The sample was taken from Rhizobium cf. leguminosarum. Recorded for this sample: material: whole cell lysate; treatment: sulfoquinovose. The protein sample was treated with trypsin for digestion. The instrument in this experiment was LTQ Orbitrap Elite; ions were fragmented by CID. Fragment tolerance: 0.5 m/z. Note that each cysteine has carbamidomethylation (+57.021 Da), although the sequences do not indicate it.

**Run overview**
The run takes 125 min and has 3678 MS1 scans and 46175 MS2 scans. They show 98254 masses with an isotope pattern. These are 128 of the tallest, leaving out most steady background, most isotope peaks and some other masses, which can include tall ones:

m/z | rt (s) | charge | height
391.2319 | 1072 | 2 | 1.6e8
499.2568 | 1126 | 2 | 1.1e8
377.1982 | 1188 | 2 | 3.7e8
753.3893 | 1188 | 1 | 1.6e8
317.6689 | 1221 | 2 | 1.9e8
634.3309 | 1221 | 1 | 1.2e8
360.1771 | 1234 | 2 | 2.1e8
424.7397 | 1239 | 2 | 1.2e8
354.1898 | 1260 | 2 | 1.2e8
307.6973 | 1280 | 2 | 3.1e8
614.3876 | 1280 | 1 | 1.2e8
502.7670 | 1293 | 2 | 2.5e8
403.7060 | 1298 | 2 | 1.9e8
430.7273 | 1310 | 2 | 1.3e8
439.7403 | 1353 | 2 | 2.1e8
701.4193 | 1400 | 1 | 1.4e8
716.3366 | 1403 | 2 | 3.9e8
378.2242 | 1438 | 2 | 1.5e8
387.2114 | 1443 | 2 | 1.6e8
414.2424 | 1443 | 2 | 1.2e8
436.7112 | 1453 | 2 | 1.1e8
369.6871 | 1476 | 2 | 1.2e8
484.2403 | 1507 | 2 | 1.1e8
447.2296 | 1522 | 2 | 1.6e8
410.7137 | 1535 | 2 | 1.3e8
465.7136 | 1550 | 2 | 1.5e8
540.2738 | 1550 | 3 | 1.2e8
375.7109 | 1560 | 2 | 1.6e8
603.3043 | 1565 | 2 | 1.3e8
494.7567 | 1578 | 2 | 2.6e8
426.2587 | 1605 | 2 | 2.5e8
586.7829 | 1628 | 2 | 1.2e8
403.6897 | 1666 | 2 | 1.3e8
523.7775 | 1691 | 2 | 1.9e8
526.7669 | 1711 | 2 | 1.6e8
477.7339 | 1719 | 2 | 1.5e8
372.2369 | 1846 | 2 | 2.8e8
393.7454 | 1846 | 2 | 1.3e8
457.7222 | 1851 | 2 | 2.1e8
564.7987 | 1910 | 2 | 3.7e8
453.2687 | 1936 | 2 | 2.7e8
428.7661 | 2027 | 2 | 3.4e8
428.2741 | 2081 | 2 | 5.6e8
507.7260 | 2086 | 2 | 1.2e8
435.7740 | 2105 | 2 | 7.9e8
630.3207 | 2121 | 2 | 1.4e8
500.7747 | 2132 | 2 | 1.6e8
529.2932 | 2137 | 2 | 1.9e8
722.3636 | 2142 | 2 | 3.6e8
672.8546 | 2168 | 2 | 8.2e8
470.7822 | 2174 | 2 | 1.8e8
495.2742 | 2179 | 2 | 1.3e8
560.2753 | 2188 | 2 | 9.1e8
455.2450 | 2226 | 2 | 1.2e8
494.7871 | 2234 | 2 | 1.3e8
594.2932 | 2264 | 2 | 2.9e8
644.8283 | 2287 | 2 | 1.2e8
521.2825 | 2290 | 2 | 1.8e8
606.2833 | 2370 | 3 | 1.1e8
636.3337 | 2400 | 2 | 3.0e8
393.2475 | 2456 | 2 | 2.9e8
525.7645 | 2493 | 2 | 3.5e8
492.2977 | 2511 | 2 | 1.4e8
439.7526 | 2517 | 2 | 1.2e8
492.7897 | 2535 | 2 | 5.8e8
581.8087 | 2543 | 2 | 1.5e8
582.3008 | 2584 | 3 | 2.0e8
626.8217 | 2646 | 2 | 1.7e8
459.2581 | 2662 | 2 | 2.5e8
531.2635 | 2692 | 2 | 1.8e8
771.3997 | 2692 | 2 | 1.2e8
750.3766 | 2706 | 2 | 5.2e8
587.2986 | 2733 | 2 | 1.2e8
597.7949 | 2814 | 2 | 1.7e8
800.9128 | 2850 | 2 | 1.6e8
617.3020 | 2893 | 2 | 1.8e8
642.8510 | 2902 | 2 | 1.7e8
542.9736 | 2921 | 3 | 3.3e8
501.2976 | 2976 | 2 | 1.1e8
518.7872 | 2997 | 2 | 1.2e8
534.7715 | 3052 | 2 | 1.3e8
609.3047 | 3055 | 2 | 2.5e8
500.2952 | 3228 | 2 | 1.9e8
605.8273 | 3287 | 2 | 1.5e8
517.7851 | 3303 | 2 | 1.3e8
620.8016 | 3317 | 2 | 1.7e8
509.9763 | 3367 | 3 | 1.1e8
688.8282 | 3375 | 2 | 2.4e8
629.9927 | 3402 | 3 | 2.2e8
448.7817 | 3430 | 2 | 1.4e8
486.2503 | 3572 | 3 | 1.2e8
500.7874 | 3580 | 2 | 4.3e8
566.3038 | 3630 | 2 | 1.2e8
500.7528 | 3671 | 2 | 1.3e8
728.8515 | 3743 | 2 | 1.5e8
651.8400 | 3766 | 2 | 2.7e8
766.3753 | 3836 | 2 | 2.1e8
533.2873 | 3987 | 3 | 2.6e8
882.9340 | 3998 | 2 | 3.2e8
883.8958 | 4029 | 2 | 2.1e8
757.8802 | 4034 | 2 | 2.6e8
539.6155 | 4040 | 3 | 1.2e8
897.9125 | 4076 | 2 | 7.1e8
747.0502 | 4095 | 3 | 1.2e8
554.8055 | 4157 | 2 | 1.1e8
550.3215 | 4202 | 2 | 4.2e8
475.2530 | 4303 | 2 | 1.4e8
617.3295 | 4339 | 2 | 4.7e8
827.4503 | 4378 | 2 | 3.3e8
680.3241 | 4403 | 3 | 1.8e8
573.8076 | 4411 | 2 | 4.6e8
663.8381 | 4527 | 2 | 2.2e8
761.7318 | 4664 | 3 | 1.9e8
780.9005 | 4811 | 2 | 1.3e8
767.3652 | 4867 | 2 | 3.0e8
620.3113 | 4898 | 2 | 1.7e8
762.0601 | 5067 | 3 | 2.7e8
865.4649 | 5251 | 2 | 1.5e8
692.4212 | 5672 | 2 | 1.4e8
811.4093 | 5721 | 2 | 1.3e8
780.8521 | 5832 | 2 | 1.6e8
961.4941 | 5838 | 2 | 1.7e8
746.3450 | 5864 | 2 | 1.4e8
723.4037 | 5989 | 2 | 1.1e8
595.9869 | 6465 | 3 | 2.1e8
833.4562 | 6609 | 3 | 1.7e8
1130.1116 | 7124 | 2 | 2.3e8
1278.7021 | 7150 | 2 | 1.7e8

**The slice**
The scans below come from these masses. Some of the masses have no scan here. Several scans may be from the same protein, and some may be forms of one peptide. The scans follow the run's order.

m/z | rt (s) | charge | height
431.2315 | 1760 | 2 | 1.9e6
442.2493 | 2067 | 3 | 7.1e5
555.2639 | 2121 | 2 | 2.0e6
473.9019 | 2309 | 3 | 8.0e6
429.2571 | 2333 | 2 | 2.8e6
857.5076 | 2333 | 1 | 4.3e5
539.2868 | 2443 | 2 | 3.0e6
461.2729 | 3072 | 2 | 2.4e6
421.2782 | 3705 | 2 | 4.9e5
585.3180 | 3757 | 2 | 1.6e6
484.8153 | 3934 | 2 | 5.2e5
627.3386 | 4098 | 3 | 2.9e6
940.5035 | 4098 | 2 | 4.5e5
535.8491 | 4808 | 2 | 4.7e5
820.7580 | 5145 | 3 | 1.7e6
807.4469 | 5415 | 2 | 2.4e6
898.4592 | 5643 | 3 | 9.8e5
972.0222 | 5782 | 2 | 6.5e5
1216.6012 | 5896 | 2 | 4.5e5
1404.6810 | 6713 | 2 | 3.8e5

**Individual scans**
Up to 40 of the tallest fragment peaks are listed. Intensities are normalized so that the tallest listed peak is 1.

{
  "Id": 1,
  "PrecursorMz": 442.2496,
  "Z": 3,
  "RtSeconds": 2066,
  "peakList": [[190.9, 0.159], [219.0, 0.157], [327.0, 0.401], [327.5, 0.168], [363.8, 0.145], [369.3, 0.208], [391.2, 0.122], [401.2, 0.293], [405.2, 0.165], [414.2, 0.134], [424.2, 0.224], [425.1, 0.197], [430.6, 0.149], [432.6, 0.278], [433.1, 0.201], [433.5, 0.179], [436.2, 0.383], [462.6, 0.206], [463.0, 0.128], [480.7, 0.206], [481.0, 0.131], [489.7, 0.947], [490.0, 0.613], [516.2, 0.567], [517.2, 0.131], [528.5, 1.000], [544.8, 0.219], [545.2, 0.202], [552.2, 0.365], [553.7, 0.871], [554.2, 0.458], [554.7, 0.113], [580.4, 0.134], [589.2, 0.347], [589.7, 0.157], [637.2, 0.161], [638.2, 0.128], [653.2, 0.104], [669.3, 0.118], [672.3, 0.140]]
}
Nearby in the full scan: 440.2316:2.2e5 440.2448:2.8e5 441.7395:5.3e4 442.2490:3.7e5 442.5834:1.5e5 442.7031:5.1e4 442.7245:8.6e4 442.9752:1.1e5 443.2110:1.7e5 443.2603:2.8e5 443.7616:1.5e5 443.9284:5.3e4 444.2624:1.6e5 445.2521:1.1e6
Call: FAKPLDHDLIR (99%)
Source protein: 1-deoxy-D-xylulose-5-phosphate synthase (dxs, A0A8G2IZJ0, Rhizobium leguminosarum)
Fragment annotation: y3 401.2, y4 516.2, y5 653.2, y8++ 489.7, y9++ 553.7, y10++ 589.2, b2 219.0, b6 672.3, b7++ 405.2, b8++ 463.0, y8+++ or y5++ 327.0, p-H2O+++ 436.2, y4 isotope 517.2

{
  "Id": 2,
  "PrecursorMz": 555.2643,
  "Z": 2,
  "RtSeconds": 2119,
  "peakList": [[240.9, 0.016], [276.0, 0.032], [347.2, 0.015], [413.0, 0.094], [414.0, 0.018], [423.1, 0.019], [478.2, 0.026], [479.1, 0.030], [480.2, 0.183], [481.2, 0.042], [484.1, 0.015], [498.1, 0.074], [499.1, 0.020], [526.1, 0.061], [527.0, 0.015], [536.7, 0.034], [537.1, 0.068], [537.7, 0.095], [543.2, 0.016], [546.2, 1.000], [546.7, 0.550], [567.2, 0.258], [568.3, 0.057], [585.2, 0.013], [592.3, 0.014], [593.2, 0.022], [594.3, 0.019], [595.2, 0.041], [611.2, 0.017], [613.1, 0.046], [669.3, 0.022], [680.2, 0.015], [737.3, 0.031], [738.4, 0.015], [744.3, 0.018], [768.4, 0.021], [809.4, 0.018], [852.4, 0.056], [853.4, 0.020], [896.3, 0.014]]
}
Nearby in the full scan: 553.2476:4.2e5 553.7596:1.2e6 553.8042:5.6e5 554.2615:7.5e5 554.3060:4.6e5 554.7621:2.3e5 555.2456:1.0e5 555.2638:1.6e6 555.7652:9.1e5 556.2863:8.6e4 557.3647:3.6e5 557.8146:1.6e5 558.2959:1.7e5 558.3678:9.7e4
Call: QEDGLSGFTR (99%)
Source protein: 1-deoxy-D-xylulose-5-phosphate synthase (dxs, A0A8G2IZJ0, Rhizobium leguminosarum)
Fragment annotation: y2 276.0, y3 423.1, y4 480.2, y5 567.2, y7 737.3, y8 852.4, b5 543.2, b4-NH3 413.0, b5-NH3 526.1, b6-NH3 613.1, b7-H2O 669.3, p-H2O++ 546.2, b4-NH3 isotope 414.0, y4 isotope 481.2, b5-NH3 isotope 527.0, y5 isotope 568.3, y7 isotope 738.4, y8 isotope 853.4

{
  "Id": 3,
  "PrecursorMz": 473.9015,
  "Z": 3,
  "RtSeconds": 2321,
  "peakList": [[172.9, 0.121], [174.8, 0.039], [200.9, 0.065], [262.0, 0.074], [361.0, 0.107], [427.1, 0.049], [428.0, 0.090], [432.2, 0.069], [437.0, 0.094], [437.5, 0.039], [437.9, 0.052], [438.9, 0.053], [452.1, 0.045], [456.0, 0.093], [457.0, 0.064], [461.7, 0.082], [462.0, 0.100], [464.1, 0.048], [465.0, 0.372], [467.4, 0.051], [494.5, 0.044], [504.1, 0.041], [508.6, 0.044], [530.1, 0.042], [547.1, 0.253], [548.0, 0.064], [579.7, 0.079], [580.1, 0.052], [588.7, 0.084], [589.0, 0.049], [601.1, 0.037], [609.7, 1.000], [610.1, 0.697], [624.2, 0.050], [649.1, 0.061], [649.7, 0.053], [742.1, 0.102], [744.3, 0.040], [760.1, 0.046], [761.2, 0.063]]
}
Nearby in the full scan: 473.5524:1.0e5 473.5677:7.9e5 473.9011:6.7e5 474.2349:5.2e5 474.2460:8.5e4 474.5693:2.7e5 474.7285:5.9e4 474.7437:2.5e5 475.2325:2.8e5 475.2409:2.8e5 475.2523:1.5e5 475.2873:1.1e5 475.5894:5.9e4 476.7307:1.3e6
Call: EVRDEMIDAVSR (95%)
Source protein: 1-deoxy-D-xylulose-5-phosphate synthase (dxs, A0A8G2IZJ0, Rhizobium leguminosarum)
Fragment annotation: y1 174.8, y2 262.0, y3 361.0, y4 432.2, y5 547.1, b6 760.1, b7++ 437.0, b8++ 494.5, b10++ 579.7, b6-H2O 742.1, b7-H2O++ 428.0, y5 isotope 548.0

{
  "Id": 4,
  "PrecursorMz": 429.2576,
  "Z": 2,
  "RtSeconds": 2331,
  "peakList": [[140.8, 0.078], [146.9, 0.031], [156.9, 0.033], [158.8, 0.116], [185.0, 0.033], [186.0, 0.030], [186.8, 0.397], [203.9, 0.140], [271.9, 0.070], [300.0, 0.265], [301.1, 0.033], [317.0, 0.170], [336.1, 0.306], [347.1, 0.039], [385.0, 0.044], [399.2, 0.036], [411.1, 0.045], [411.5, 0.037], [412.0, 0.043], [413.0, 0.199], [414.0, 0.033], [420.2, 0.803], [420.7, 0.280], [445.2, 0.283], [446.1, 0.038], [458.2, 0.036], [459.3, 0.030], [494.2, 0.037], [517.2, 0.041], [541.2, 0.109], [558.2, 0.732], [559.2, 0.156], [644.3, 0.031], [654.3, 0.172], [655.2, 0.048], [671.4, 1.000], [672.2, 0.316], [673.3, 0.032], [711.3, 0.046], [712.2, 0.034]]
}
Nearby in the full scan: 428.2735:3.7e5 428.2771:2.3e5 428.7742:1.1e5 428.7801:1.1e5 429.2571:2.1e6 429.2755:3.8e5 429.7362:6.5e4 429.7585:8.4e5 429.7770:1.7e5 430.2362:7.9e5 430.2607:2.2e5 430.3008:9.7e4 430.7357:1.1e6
Call: GEILQIGK (99%)
Source protein: 1-deoxy-D-xylulose-5-phosphate synthase (dxs, A0A8G2IZJ0, Rhizobium leguminosarum)
Fragment annotation: y1 146.9, y2 203.9, y3 317.0, y4 445.2, y5 558.2, y6 671.4, y6++ 336.1, b2 186.8, b3 300.0, b4 413.0, b5 541.2, b6 654.3, b7 711.3, a2 158.8, a3 271.9, p-H2O++ 420.2, b4 isotope 414.0, y4 isotope 446.1, y5 isotope 559.2, b6 isotope 655.2, y6 isotope 672.2

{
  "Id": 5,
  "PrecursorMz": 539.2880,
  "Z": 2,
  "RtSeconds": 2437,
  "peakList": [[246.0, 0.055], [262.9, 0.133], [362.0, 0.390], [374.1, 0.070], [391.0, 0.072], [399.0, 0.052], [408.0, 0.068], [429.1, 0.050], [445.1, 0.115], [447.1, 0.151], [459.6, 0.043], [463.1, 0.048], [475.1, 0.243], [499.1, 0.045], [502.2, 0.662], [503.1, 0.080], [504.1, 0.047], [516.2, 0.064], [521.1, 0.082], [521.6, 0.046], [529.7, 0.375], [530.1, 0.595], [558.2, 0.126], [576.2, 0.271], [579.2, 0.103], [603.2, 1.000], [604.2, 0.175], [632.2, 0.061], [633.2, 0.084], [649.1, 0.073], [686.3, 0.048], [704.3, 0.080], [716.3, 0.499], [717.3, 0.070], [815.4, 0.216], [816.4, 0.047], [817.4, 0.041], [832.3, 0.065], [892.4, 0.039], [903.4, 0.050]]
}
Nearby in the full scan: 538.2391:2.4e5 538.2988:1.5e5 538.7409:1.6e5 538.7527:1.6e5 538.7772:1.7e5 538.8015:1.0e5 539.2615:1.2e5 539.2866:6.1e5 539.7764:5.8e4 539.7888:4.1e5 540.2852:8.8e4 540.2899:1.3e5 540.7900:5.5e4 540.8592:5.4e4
Call: FDVITGAQAR (99%)
Source protein: 1-deoxy-D-xylulose-5-phosphate synthase (dxs, A0A8G2IZJ0, Rhizobium leguminosarum)
Fragment annotation: y2 246.0, y3 374.1, y4 445.1, y5 502.2, y6 603.2, y7 716.3, y8 815.4, b2 262.9, b3 362.0, b4 475.1, b5 576.2, b6 633.2, b7 704.3, b8 832.3, b9 903.4, b5-H2O 558.2, b7-H2O 686.3, a4 447.1, p-H2O++ 530.1, y5 isotope 503.1, y6 isotope 604.2, y7 isotope 717.3, y8 isotope 816.4

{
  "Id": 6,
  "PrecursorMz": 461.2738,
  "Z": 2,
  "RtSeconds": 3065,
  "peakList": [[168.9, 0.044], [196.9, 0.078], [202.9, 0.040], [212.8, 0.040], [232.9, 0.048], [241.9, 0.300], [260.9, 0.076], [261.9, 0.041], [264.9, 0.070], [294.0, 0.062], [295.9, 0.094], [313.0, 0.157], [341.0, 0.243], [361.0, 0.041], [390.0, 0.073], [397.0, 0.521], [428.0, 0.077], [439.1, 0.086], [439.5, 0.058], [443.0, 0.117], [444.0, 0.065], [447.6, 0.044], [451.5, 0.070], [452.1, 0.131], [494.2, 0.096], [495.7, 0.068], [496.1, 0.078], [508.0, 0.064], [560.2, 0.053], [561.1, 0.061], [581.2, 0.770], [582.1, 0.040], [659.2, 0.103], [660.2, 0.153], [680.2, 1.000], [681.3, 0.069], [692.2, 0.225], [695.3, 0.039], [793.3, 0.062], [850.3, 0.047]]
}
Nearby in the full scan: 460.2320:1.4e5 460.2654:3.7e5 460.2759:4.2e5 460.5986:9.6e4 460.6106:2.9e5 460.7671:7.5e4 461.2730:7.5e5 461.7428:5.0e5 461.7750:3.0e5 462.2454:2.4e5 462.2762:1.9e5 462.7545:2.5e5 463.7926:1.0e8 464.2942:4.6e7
Call: AGIVSTVFK (99%)
Source protein: 1-deoxy-D-xylulose-5-phosphate synthase (dxs, A0A8G2IZJ0, Rhizobium leguminosarum)
Fragment annotation: y2 294.0, y4 494.2, y5 581.2, y6 680.2, y7 793.3, y7++ 397.0, y8 850.3, b3 241.9, b4 341.0, b5 428.0, a4 313.0, p-H2O++ 452.1, y5 isotope 582.1, y6 isotope 681.3

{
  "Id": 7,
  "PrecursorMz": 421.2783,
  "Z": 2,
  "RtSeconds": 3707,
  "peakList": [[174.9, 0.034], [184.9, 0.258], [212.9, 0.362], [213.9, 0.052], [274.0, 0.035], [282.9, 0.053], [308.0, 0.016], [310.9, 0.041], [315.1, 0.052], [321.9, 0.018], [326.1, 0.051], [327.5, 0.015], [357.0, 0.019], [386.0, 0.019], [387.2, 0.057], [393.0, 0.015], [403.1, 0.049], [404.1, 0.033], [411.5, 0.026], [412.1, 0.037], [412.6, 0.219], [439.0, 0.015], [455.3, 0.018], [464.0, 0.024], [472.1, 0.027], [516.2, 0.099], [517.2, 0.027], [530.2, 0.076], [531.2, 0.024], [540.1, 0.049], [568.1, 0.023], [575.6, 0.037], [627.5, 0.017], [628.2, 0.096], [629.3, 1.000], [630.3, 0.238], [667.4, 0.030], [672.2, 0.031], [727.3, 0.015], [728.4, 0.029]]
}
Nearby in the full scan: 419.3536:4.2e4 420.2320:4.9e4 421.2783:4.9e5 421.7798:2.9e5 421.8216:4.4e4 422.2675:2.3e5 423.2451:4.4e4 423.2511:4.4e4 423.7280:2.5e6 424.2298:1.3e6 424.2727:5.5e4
Call: LVIELVR (50%); else LVLELVR (50%)
Source protein: Malto-oligosyltrehalose synthase (A4A59_35825, A0A154IRJ4, Rhizobium leguminosarum)
Fragment annotation (top candidate): y1 174.9, y2 274.0, y3 387.2, y4 516.2, y5 629.3, y5++ 315.1, y6 728.4, b2 212.9, b3 326.1, b5 568.1, b6 667.4, a2 184.9, y4 isotope 517.2, y5 isotope 630.3

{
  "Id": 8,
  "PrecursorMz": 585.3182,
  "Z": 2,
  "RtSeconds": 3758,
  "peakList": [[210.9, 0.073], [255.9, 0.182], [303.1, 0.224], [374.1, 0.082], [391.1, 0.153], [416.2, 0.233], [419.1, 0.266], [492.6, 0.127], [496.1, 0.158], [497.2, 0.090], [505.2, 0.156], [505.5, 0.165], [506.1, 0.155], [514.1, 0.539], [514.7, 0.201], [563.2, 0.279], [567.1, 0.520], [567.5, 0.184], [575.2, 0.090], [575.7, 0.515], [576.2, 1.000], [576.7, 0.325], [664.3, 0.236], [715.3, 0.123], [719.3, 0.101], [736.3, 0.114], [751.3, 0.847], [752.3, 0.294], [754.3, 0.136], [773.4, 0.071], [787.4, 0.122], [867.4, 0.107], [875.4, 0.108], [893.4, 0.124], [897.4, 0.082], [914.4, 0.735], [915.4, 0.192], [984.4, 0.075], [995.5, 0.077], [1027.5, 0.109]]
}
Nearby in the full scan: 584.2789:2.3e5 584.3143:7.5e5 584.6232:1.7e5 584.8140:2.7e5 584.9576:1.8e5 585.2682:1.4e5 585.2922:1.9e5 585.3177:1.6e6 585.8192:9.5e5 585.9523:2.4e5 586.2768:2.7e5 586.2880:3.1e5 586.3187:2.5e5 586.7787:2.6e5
Call: AALYSTFLQR (99%)
Source protein: 1-deoxy-D-xylulose-5-phosphate synthase (dxs, A0A8G2IZJ0, Rhizobium leguminosarum)
Fragment annotation: y2 303.1, y3 416.2, y4 563.2, y5 664.3, y6 751.3, y7 914.4, y8 1027.5, y8++ 514.1, b3 255.9, b4 419.1, b7 754.3, b8 867.4, b9 995.5, y8-H2O++ 505.2, b7-H2O 736.3, a4 391.1, p-H2O++ 576.2, y6 isotope 752.3, y7 isotope 915.4

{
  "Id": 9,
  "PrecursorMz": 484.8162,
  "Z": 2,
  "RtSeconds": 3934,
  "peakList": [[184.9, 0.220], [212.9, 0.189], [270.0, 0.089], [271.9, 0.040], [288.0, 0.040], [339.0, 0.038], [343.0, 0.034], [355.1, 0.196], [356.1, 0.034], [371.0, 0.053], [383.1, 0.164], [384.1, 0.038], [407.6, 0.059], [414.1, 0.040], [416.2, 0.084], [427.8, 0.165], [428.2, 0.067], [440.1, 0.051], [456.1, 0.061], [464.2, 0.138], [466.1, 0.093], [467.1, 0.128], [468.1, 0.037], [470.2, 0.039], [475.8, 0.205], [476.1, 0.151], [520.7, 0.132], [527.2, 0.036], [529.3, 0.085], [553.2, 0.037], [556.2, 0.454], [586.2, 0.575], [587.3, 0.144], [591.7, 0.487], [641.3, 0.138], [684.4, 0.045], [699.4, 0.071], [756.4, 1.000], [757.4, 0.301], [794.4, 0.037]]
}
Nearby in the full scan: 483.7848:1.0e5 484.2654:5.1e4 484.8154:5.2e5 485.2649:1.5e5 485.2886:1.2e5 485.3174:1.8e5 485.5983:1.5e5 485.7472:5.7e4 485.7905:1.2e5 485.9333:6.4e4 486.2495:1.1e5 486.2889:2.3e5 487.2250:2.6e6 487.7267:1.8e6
Call: LVGIGLQLR (50%); else IVGIGLQLR (50%)
Source protein: Malto-oligosyltrehalose synthase (A4A59_35825, A0A154IRJ4, Rhizobium leguminosarum)
Fragment annotation (top candidate): y2 288.0, y3 416.2, y4 529.3, y5 586.2, y6 699.4, y7 756.4, y8++ 428.2, b2 212.9, b3 270.0, b4 383.1, b5 440.1, b6 553.2, b8 794.4, a2 184.9, a4 355.1, p-H2O++ 475.8, b4 isotope 384.1, y5 isotope 587.3, y7 isotope 757.4

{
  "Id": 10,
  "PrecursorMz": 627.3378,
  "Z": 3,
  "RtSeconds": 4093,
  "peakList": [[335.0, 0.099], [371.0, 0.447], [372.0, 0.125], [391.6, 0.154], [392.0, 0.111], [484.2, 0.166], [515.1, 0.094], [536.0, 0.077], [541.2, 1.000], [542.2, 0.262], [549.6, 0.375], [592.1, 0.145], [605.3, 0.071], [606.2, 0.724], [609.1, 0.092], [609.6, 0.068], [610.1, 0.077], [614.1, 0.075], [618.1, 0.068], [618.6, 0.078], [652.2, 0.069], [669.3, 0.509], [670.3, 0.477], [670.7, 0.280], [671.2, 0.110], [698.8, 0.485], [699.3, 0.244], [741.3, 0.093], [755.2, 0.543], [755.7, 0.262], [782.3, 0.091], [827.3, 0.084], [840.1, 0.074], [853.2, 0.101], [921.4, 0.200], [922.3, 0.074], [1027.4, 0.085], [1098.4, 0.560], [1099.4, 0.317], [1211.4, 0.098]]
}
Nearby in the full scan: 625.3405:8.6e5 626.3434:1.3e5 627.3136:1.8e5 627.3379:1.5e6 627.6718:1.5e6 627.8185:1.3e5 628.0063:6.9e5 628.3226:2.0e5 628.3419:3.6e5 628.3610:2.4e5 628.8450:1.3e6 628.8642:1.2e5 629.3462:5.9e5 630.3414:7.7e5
Call: AYDQVVHDVAIQGLPVR (90%)
Source protein: 1-deoxy-D-xylulose-5-phosphate synthase (dxs, A0A8G2IZJ0, Rhizobium leguminosarum)
Fragment annotation: y3 371.0, y4 484.2, y5 541.2, y6 669.3, y6++ 335.0, y7 782.3, y7++ 391.6, b9 1027.4, b10 1098.4, b10++ 549.6, b11 1211.4, b11++ 606.2, b12++ 670.7, b13++ 698.8, b14++ 755.2, b16++ 853.2, y3 isotope 372.0, y5 isotope 542.2, b10 isotope 1099.4

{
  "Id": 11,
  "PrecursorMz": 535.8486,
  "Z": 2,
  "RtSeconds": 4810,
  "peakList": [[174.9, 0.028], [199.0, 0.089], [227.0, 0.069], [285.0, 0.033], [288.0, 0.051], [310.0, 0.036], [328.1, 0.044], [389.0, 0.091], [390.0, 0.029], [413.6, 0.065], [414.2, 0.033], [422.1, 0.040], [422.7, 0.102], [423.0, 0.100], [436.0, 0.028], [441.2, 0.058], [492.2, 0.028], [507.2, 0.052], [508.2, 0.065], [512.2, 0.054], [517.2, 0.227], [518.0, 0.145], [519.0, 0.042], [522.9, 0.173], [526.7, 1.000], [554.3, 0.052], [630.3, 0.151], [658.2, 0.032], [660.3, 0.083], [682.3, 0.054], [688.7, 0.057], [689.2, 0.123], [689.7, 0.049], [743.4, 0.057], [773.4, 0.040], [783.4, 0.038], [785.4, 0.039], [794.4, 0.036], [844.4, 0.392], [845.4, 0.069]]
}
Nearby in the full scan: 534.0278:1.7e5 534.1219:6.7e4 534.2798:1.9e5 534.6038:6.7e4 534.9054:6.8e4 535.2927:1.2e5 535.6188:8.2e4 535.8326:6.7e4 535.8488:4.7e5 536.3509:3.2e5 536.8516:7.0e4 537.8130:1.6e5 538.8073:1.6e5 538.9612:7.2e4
Call: LLTLLQTLR (98%)
Source protein: YafY family transcriptional regulator (ELH90_27530, A0A7M3E2L9, Rhizobium leguminosarum)
Fragment annotation: y1 174.9, y2 288.0, y3 389.0, y4 517.2, y5 630.3, y6 743.4, y7 844.4, y7++ 422.7, b2 227.0, b3 328.1, b4 441.2, b5 554.3, b6 682.3, b7 783.4, b3-H2O 310.0, a2 199.0, p-H2O++ 526.7, y3 isotope 390.0, y7 isotope 845.4

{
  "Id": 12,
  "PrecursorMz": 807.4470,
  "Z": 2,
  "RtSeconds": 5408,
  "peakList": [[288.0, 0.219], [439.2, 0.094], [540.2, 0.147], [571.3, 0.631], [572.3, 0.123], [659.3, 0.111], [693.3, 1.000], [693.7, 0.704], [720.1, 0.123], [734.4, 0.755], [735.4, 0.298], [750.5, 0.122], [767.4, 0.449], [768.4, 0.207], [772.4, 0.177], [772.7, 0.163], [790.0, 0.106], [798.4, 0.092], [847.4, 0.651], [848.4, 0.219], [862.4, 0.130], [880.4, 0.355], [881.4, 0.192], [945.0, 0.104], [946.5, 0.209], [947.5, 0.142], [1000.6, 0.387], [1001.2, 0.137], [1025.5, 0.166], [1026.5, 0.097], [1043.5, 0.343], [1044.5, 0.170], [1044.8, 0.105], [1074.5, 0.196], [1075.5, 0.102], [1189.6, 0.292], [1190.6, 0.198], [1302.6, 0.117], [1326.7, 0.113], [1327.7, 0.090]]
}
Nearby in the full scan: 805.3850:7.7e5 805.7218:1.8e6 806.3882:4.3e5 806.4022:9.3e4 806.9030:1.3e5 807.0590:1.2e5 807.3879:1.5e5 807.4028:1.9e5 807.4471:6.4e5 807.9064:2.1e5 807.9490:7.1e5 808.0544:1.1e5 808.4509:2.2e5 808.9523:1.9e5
Call: TPLLDQVIYPADLR (99%)
Source protein: 1-deoxy-D-xylulose-5-phosphate synthase (dxs, A0A8G2IZJ0, Rhizobium leguminosarum)
Fragment annotation: y2 288.0, y5 571.3, y6 734.4, y7 847.4, y8 946.5, y9 1074.5, y10 1189.6, y11 1302.6, b5 540.2, b7 767.4, b8 880.4, b9 1043.5, b12 1326.7, b8-H2O 862.4, b9-H2O 1025.5, p-H2O++ 798.4, y5 isotope 572.3, y6 isotope 735.4, b7 isotope 768.4, y7 isotope 848.4, b8 isotope 881.4, y8 isotope 947.5, b9 isotope 1044.5, y9 isotope 1075.5, y10 isotope 1190.6, b12 isotope 1327.7

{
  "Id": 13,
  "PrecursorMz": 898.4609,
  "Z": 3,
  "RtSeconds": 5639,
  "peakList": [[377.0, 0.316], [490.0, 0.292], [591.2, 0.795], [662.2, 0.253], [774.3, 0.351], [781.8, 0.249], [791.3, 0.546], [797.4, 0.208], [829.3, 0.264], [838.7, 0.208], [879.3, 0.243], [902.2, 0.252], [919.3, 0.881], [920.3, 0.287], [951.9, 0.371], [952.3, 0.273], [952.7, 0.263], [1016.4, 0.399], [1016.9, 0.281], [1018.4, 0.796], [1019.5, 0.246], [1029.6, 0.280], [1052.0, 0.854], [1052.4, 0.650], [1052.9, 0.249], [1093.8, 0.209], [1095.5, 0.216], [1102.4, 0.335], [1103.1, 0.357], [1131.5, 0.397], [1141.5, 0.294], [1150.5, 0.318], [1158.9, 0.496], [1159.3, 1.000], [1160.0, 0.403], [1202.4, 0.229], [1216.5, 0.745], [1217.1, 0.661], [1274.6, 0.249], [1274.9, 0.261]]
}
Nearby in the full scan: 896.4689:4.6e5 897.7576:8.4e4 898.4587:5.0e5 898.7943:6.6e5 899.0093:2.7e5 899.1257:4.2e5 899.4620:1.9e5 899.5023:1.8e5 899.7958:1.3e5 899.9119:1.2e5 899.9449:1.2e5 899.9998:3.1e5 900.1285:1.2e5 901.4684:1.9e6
Call: VKPNAPSYTSVFAEALVQEATLDDK (90%)
Source protein: 1-deoxy-D-xylulose-5-phosphate synthase (dxs, A0A8G2IZJ0, Rhizobium leguminosarum)
Fragment annotation: y3 377.0, y4 490.0, y5 591.2, y6 662.2, y7 791.3, y8 919.3, y9 1018.4, y10 1131.5, y11 1202.4, b15++ 781.8, b16++ 838.7, b18++ 951.9, b19++ 1016.4, b20++ 1052.0, b21++ 1102.4, b22++ 1159.3, b23++ 1216.5, y7-NH3 774.3, y8-NH3 902.2, b16-H2O++ or a8 829.3, b24++ or b12-NH3 1274.6, y8 isotope 920.3, y9 isotope 1019.5

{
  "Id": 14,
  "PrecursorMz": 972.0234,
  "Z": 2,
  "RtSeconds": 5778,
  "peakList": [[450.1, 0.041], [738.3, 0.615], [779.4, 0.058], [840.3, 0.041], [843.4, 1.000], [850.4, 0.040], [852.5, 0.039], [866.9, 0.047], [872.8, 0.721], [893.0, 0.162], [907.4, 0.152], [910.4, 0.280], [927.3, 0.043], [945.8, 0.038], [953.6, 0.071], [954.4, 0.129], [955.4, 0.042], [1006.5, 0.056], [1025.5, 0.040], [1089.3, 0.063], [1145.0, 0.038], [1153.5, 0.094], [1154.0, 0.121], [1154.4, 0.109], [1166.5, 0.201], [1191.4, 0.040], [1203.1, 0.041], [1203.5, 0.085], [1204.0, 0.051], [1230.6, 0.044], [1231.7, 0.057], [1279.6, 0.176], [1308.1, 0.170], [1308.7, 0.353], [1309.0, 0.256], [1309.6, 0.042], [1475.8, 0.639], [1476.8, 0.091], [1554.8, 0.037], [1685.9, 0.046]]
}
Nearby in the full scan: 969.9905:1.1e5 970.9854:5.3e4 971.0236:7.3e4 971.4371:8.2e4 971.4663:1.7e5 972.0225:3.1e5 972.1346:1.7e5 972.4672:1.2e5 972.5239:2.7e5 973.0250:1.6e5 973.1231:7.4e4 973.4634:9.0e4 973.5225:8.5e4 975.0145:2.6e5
Call: ASVPIPVICVGNFTVGGAGK (90%)
Source protein: Tetraacyldisaccharide 4'-kinase (lpxK, A0A179BIE5, Rhizobium leguminosarum)
Fragment annotation: y9 850.4, y10 907.4, y11 1006.5, y12 1166.5, y13 1279.6, y15 1475.8, y15++ 738.3, y17 1685.9, y17++ 843.4, y18++ 893.0, b15 1554.8, b5-H2O 450.1, y15 isotope 1476.8

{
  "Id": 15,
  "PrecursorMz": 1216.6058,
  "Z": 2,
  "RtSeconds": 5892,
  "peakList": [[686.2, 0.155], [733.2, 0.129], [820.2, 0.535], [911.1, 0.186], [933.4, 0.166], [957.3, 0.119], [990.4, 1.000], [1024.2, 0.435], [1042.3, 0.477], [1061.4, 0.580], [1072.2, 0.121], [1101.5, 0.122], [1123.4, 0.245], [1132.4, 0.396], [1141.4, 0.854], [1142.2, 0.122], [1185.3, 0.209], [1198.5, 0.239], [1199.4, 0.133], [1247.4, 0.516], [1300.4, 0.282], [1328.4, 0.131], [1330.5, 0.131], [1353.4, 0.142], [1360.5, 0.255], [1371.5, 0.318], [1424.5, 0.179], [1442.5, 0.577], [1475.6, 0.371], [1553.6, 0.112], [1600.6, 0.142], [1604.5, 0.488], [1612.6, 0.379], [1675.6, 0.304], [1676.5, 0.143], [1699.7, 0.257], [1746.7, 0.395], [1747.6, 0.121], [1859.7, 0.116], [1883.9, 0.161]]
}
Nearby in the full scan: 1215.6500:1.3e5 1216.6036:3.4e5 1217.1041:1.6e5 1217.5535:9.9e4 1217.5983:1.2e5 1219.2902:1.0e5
Call: LADCLLAAEDLDAAGLSTTVADAR (99%)
Source protein: 1-deoxy-D-xylulose-5-phosphate synthase (dxs, A0A8G2IZJ0, Rhizobium leguminosarum)
Fragment annotation: y7 733.2, y8 820.2, y9 933.4, y10 990.4, y11 1061.4, y12 1132.4, y13 1247.4, y14 1360.5, y15 1475.6, y16 1604.5, y17 1675.6, y18 1746.7, y19 1859.7, b6 686.2, b9 957.3, b10 1072.2, b11 1185.3, b12 1300.4, b13 1371.5, b14 1442.5, b16 1612.6, b17 1699.7, b13-H2O 1353.4, b14-H2O 1424.5, b19-H2O 1883.9, y17 isotope 1676.5, y18 isotope 1747.6

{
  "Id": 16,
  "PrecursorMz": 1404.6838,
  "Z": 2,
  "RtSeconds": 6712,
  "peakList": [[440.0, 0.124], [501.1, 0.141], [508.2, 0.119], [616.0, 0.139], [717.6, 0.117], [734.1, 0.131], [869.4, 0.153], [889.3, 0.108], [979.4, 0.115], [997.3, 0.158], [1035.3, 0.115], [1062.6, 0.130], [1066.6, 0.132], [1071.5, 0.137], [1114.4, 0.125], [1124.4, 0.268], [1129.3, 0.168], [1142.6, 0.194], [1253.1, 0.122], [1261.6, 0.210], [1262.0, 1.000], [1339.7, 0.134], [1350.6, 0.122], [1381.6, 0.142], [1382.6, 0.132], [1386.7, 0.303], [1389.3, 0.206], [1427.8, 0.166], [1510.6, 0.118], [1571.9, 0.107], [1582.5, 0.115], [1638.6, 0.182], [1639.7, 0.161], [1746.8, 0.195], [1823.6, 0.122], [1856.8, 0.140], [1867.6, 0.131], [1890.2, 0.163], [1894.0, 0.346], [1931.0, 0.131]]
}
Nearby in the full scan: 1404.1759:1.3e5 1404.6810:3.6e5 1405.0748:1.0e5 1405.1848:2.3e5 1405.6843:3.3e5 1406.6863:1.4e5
Call: LTAPGIPDIYQ(deam)GAEGFDFSLVDPDNR (55%); else LTAPGIPDIYQGAEGFDFSLVDPDNR with an M+1 precursor (35%)
Source protein: Malto-oligosyltrehalose synthase (A4A59_35825, A0A154IRJ4, Rhizobium leguminosarum)
Fragment annotation (top candidate): y4 501.1, y5 616.0, y9 1062.6, y12 1381.6, y13 1510.6, y15 1638.6, y17 1931.0, y23++ 1262.0, b5 440.0, b14 1427.8, b17 1746.8, b18 1894.0, y23-H2O++ 1253.1, a11 1142.6, y12 isotope 1382.6, y15 isotope 1639.7

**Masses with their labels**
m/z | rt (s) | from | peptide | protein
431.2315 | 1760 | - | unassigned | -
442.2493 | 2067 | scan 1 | FAKPLDHDLIR | dxs
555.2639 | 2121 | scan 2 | QEDGLSGFTR | dxs
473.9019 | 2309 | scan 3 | EVRDEMIDAVSR | dxs
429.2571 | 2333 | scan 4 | GEILQIGK | dxs
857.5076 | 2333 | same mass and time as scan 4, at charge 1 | GEILQIGK | dxs
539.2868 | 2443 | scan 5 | FDVITGAQAR | dxs
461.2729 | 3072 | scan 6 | AGIVSTVFK | dxs
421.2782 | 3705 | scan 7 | LVIELVR (I or L uncertain) | Malto-oligosyltrehalose synthase (A0A154IRJ4)
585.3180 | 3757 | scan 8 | AALYSTFLQR | dxs
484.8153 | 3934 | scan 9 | LVGIGLQLR (I or L uncertain) | Malto-oligosyltrehalose synthase (A0A154IRJ4)
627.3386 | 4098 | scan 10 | AYDQVVHDVAIQGLPVR | dxs
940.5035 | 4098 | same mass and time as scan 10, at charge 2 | AYDQVVHDVAIQGLPVR | dxs
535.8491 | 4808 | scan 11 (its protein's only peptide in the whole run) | LLTLLQTLR | YafY family transcriptional regulator (A0A7M3E2L9) (rests on one peptide)
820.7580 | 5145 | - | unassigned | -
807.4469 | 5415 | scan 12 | TPLLDQVIYPADLR | dxs
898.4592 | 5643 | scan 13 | VKPNAPSYTSVFAEALVQEATLDDK | dxs
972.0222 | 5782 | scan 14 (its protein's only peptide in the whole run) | ASVPIPVICVGNFTVGGAGK | lpxK (rests on one peptide)
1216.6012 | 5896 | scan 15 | LADCLLAAEDLDAAGLSTTVADAR | dxs
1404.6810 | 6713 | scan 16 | LTAPGIPDIYQ(deam)GAEGFDFSLVDPDNR (uncertain) | Malto-oligosyltrehalose synthase (A0A154IRJ4)

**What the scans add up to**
- Scans 1, 2, 3, 4, 5, 6, 8, 10, 12, 13 and 15: 11 peptides of 1-deoxy-D-xylulose-5-phosphate synthase (dxs, A0A8G2IZJ0, Rhizobium leguminosarum). These scans cover residues 7-20, 33-44, 99-108, 305-339, 390-416, 491-498, 517-551 and 618-626 of its 638 residues.
- Scans 7, 9 and 16: 3 peptides of Malto-oligosyltrehalose synthase (A4A59_35825, A0A154IRJ4, Rhizobium leguminosarum). These scans cover residues 278-284, 698-723 and 753-761 of its 869 residues.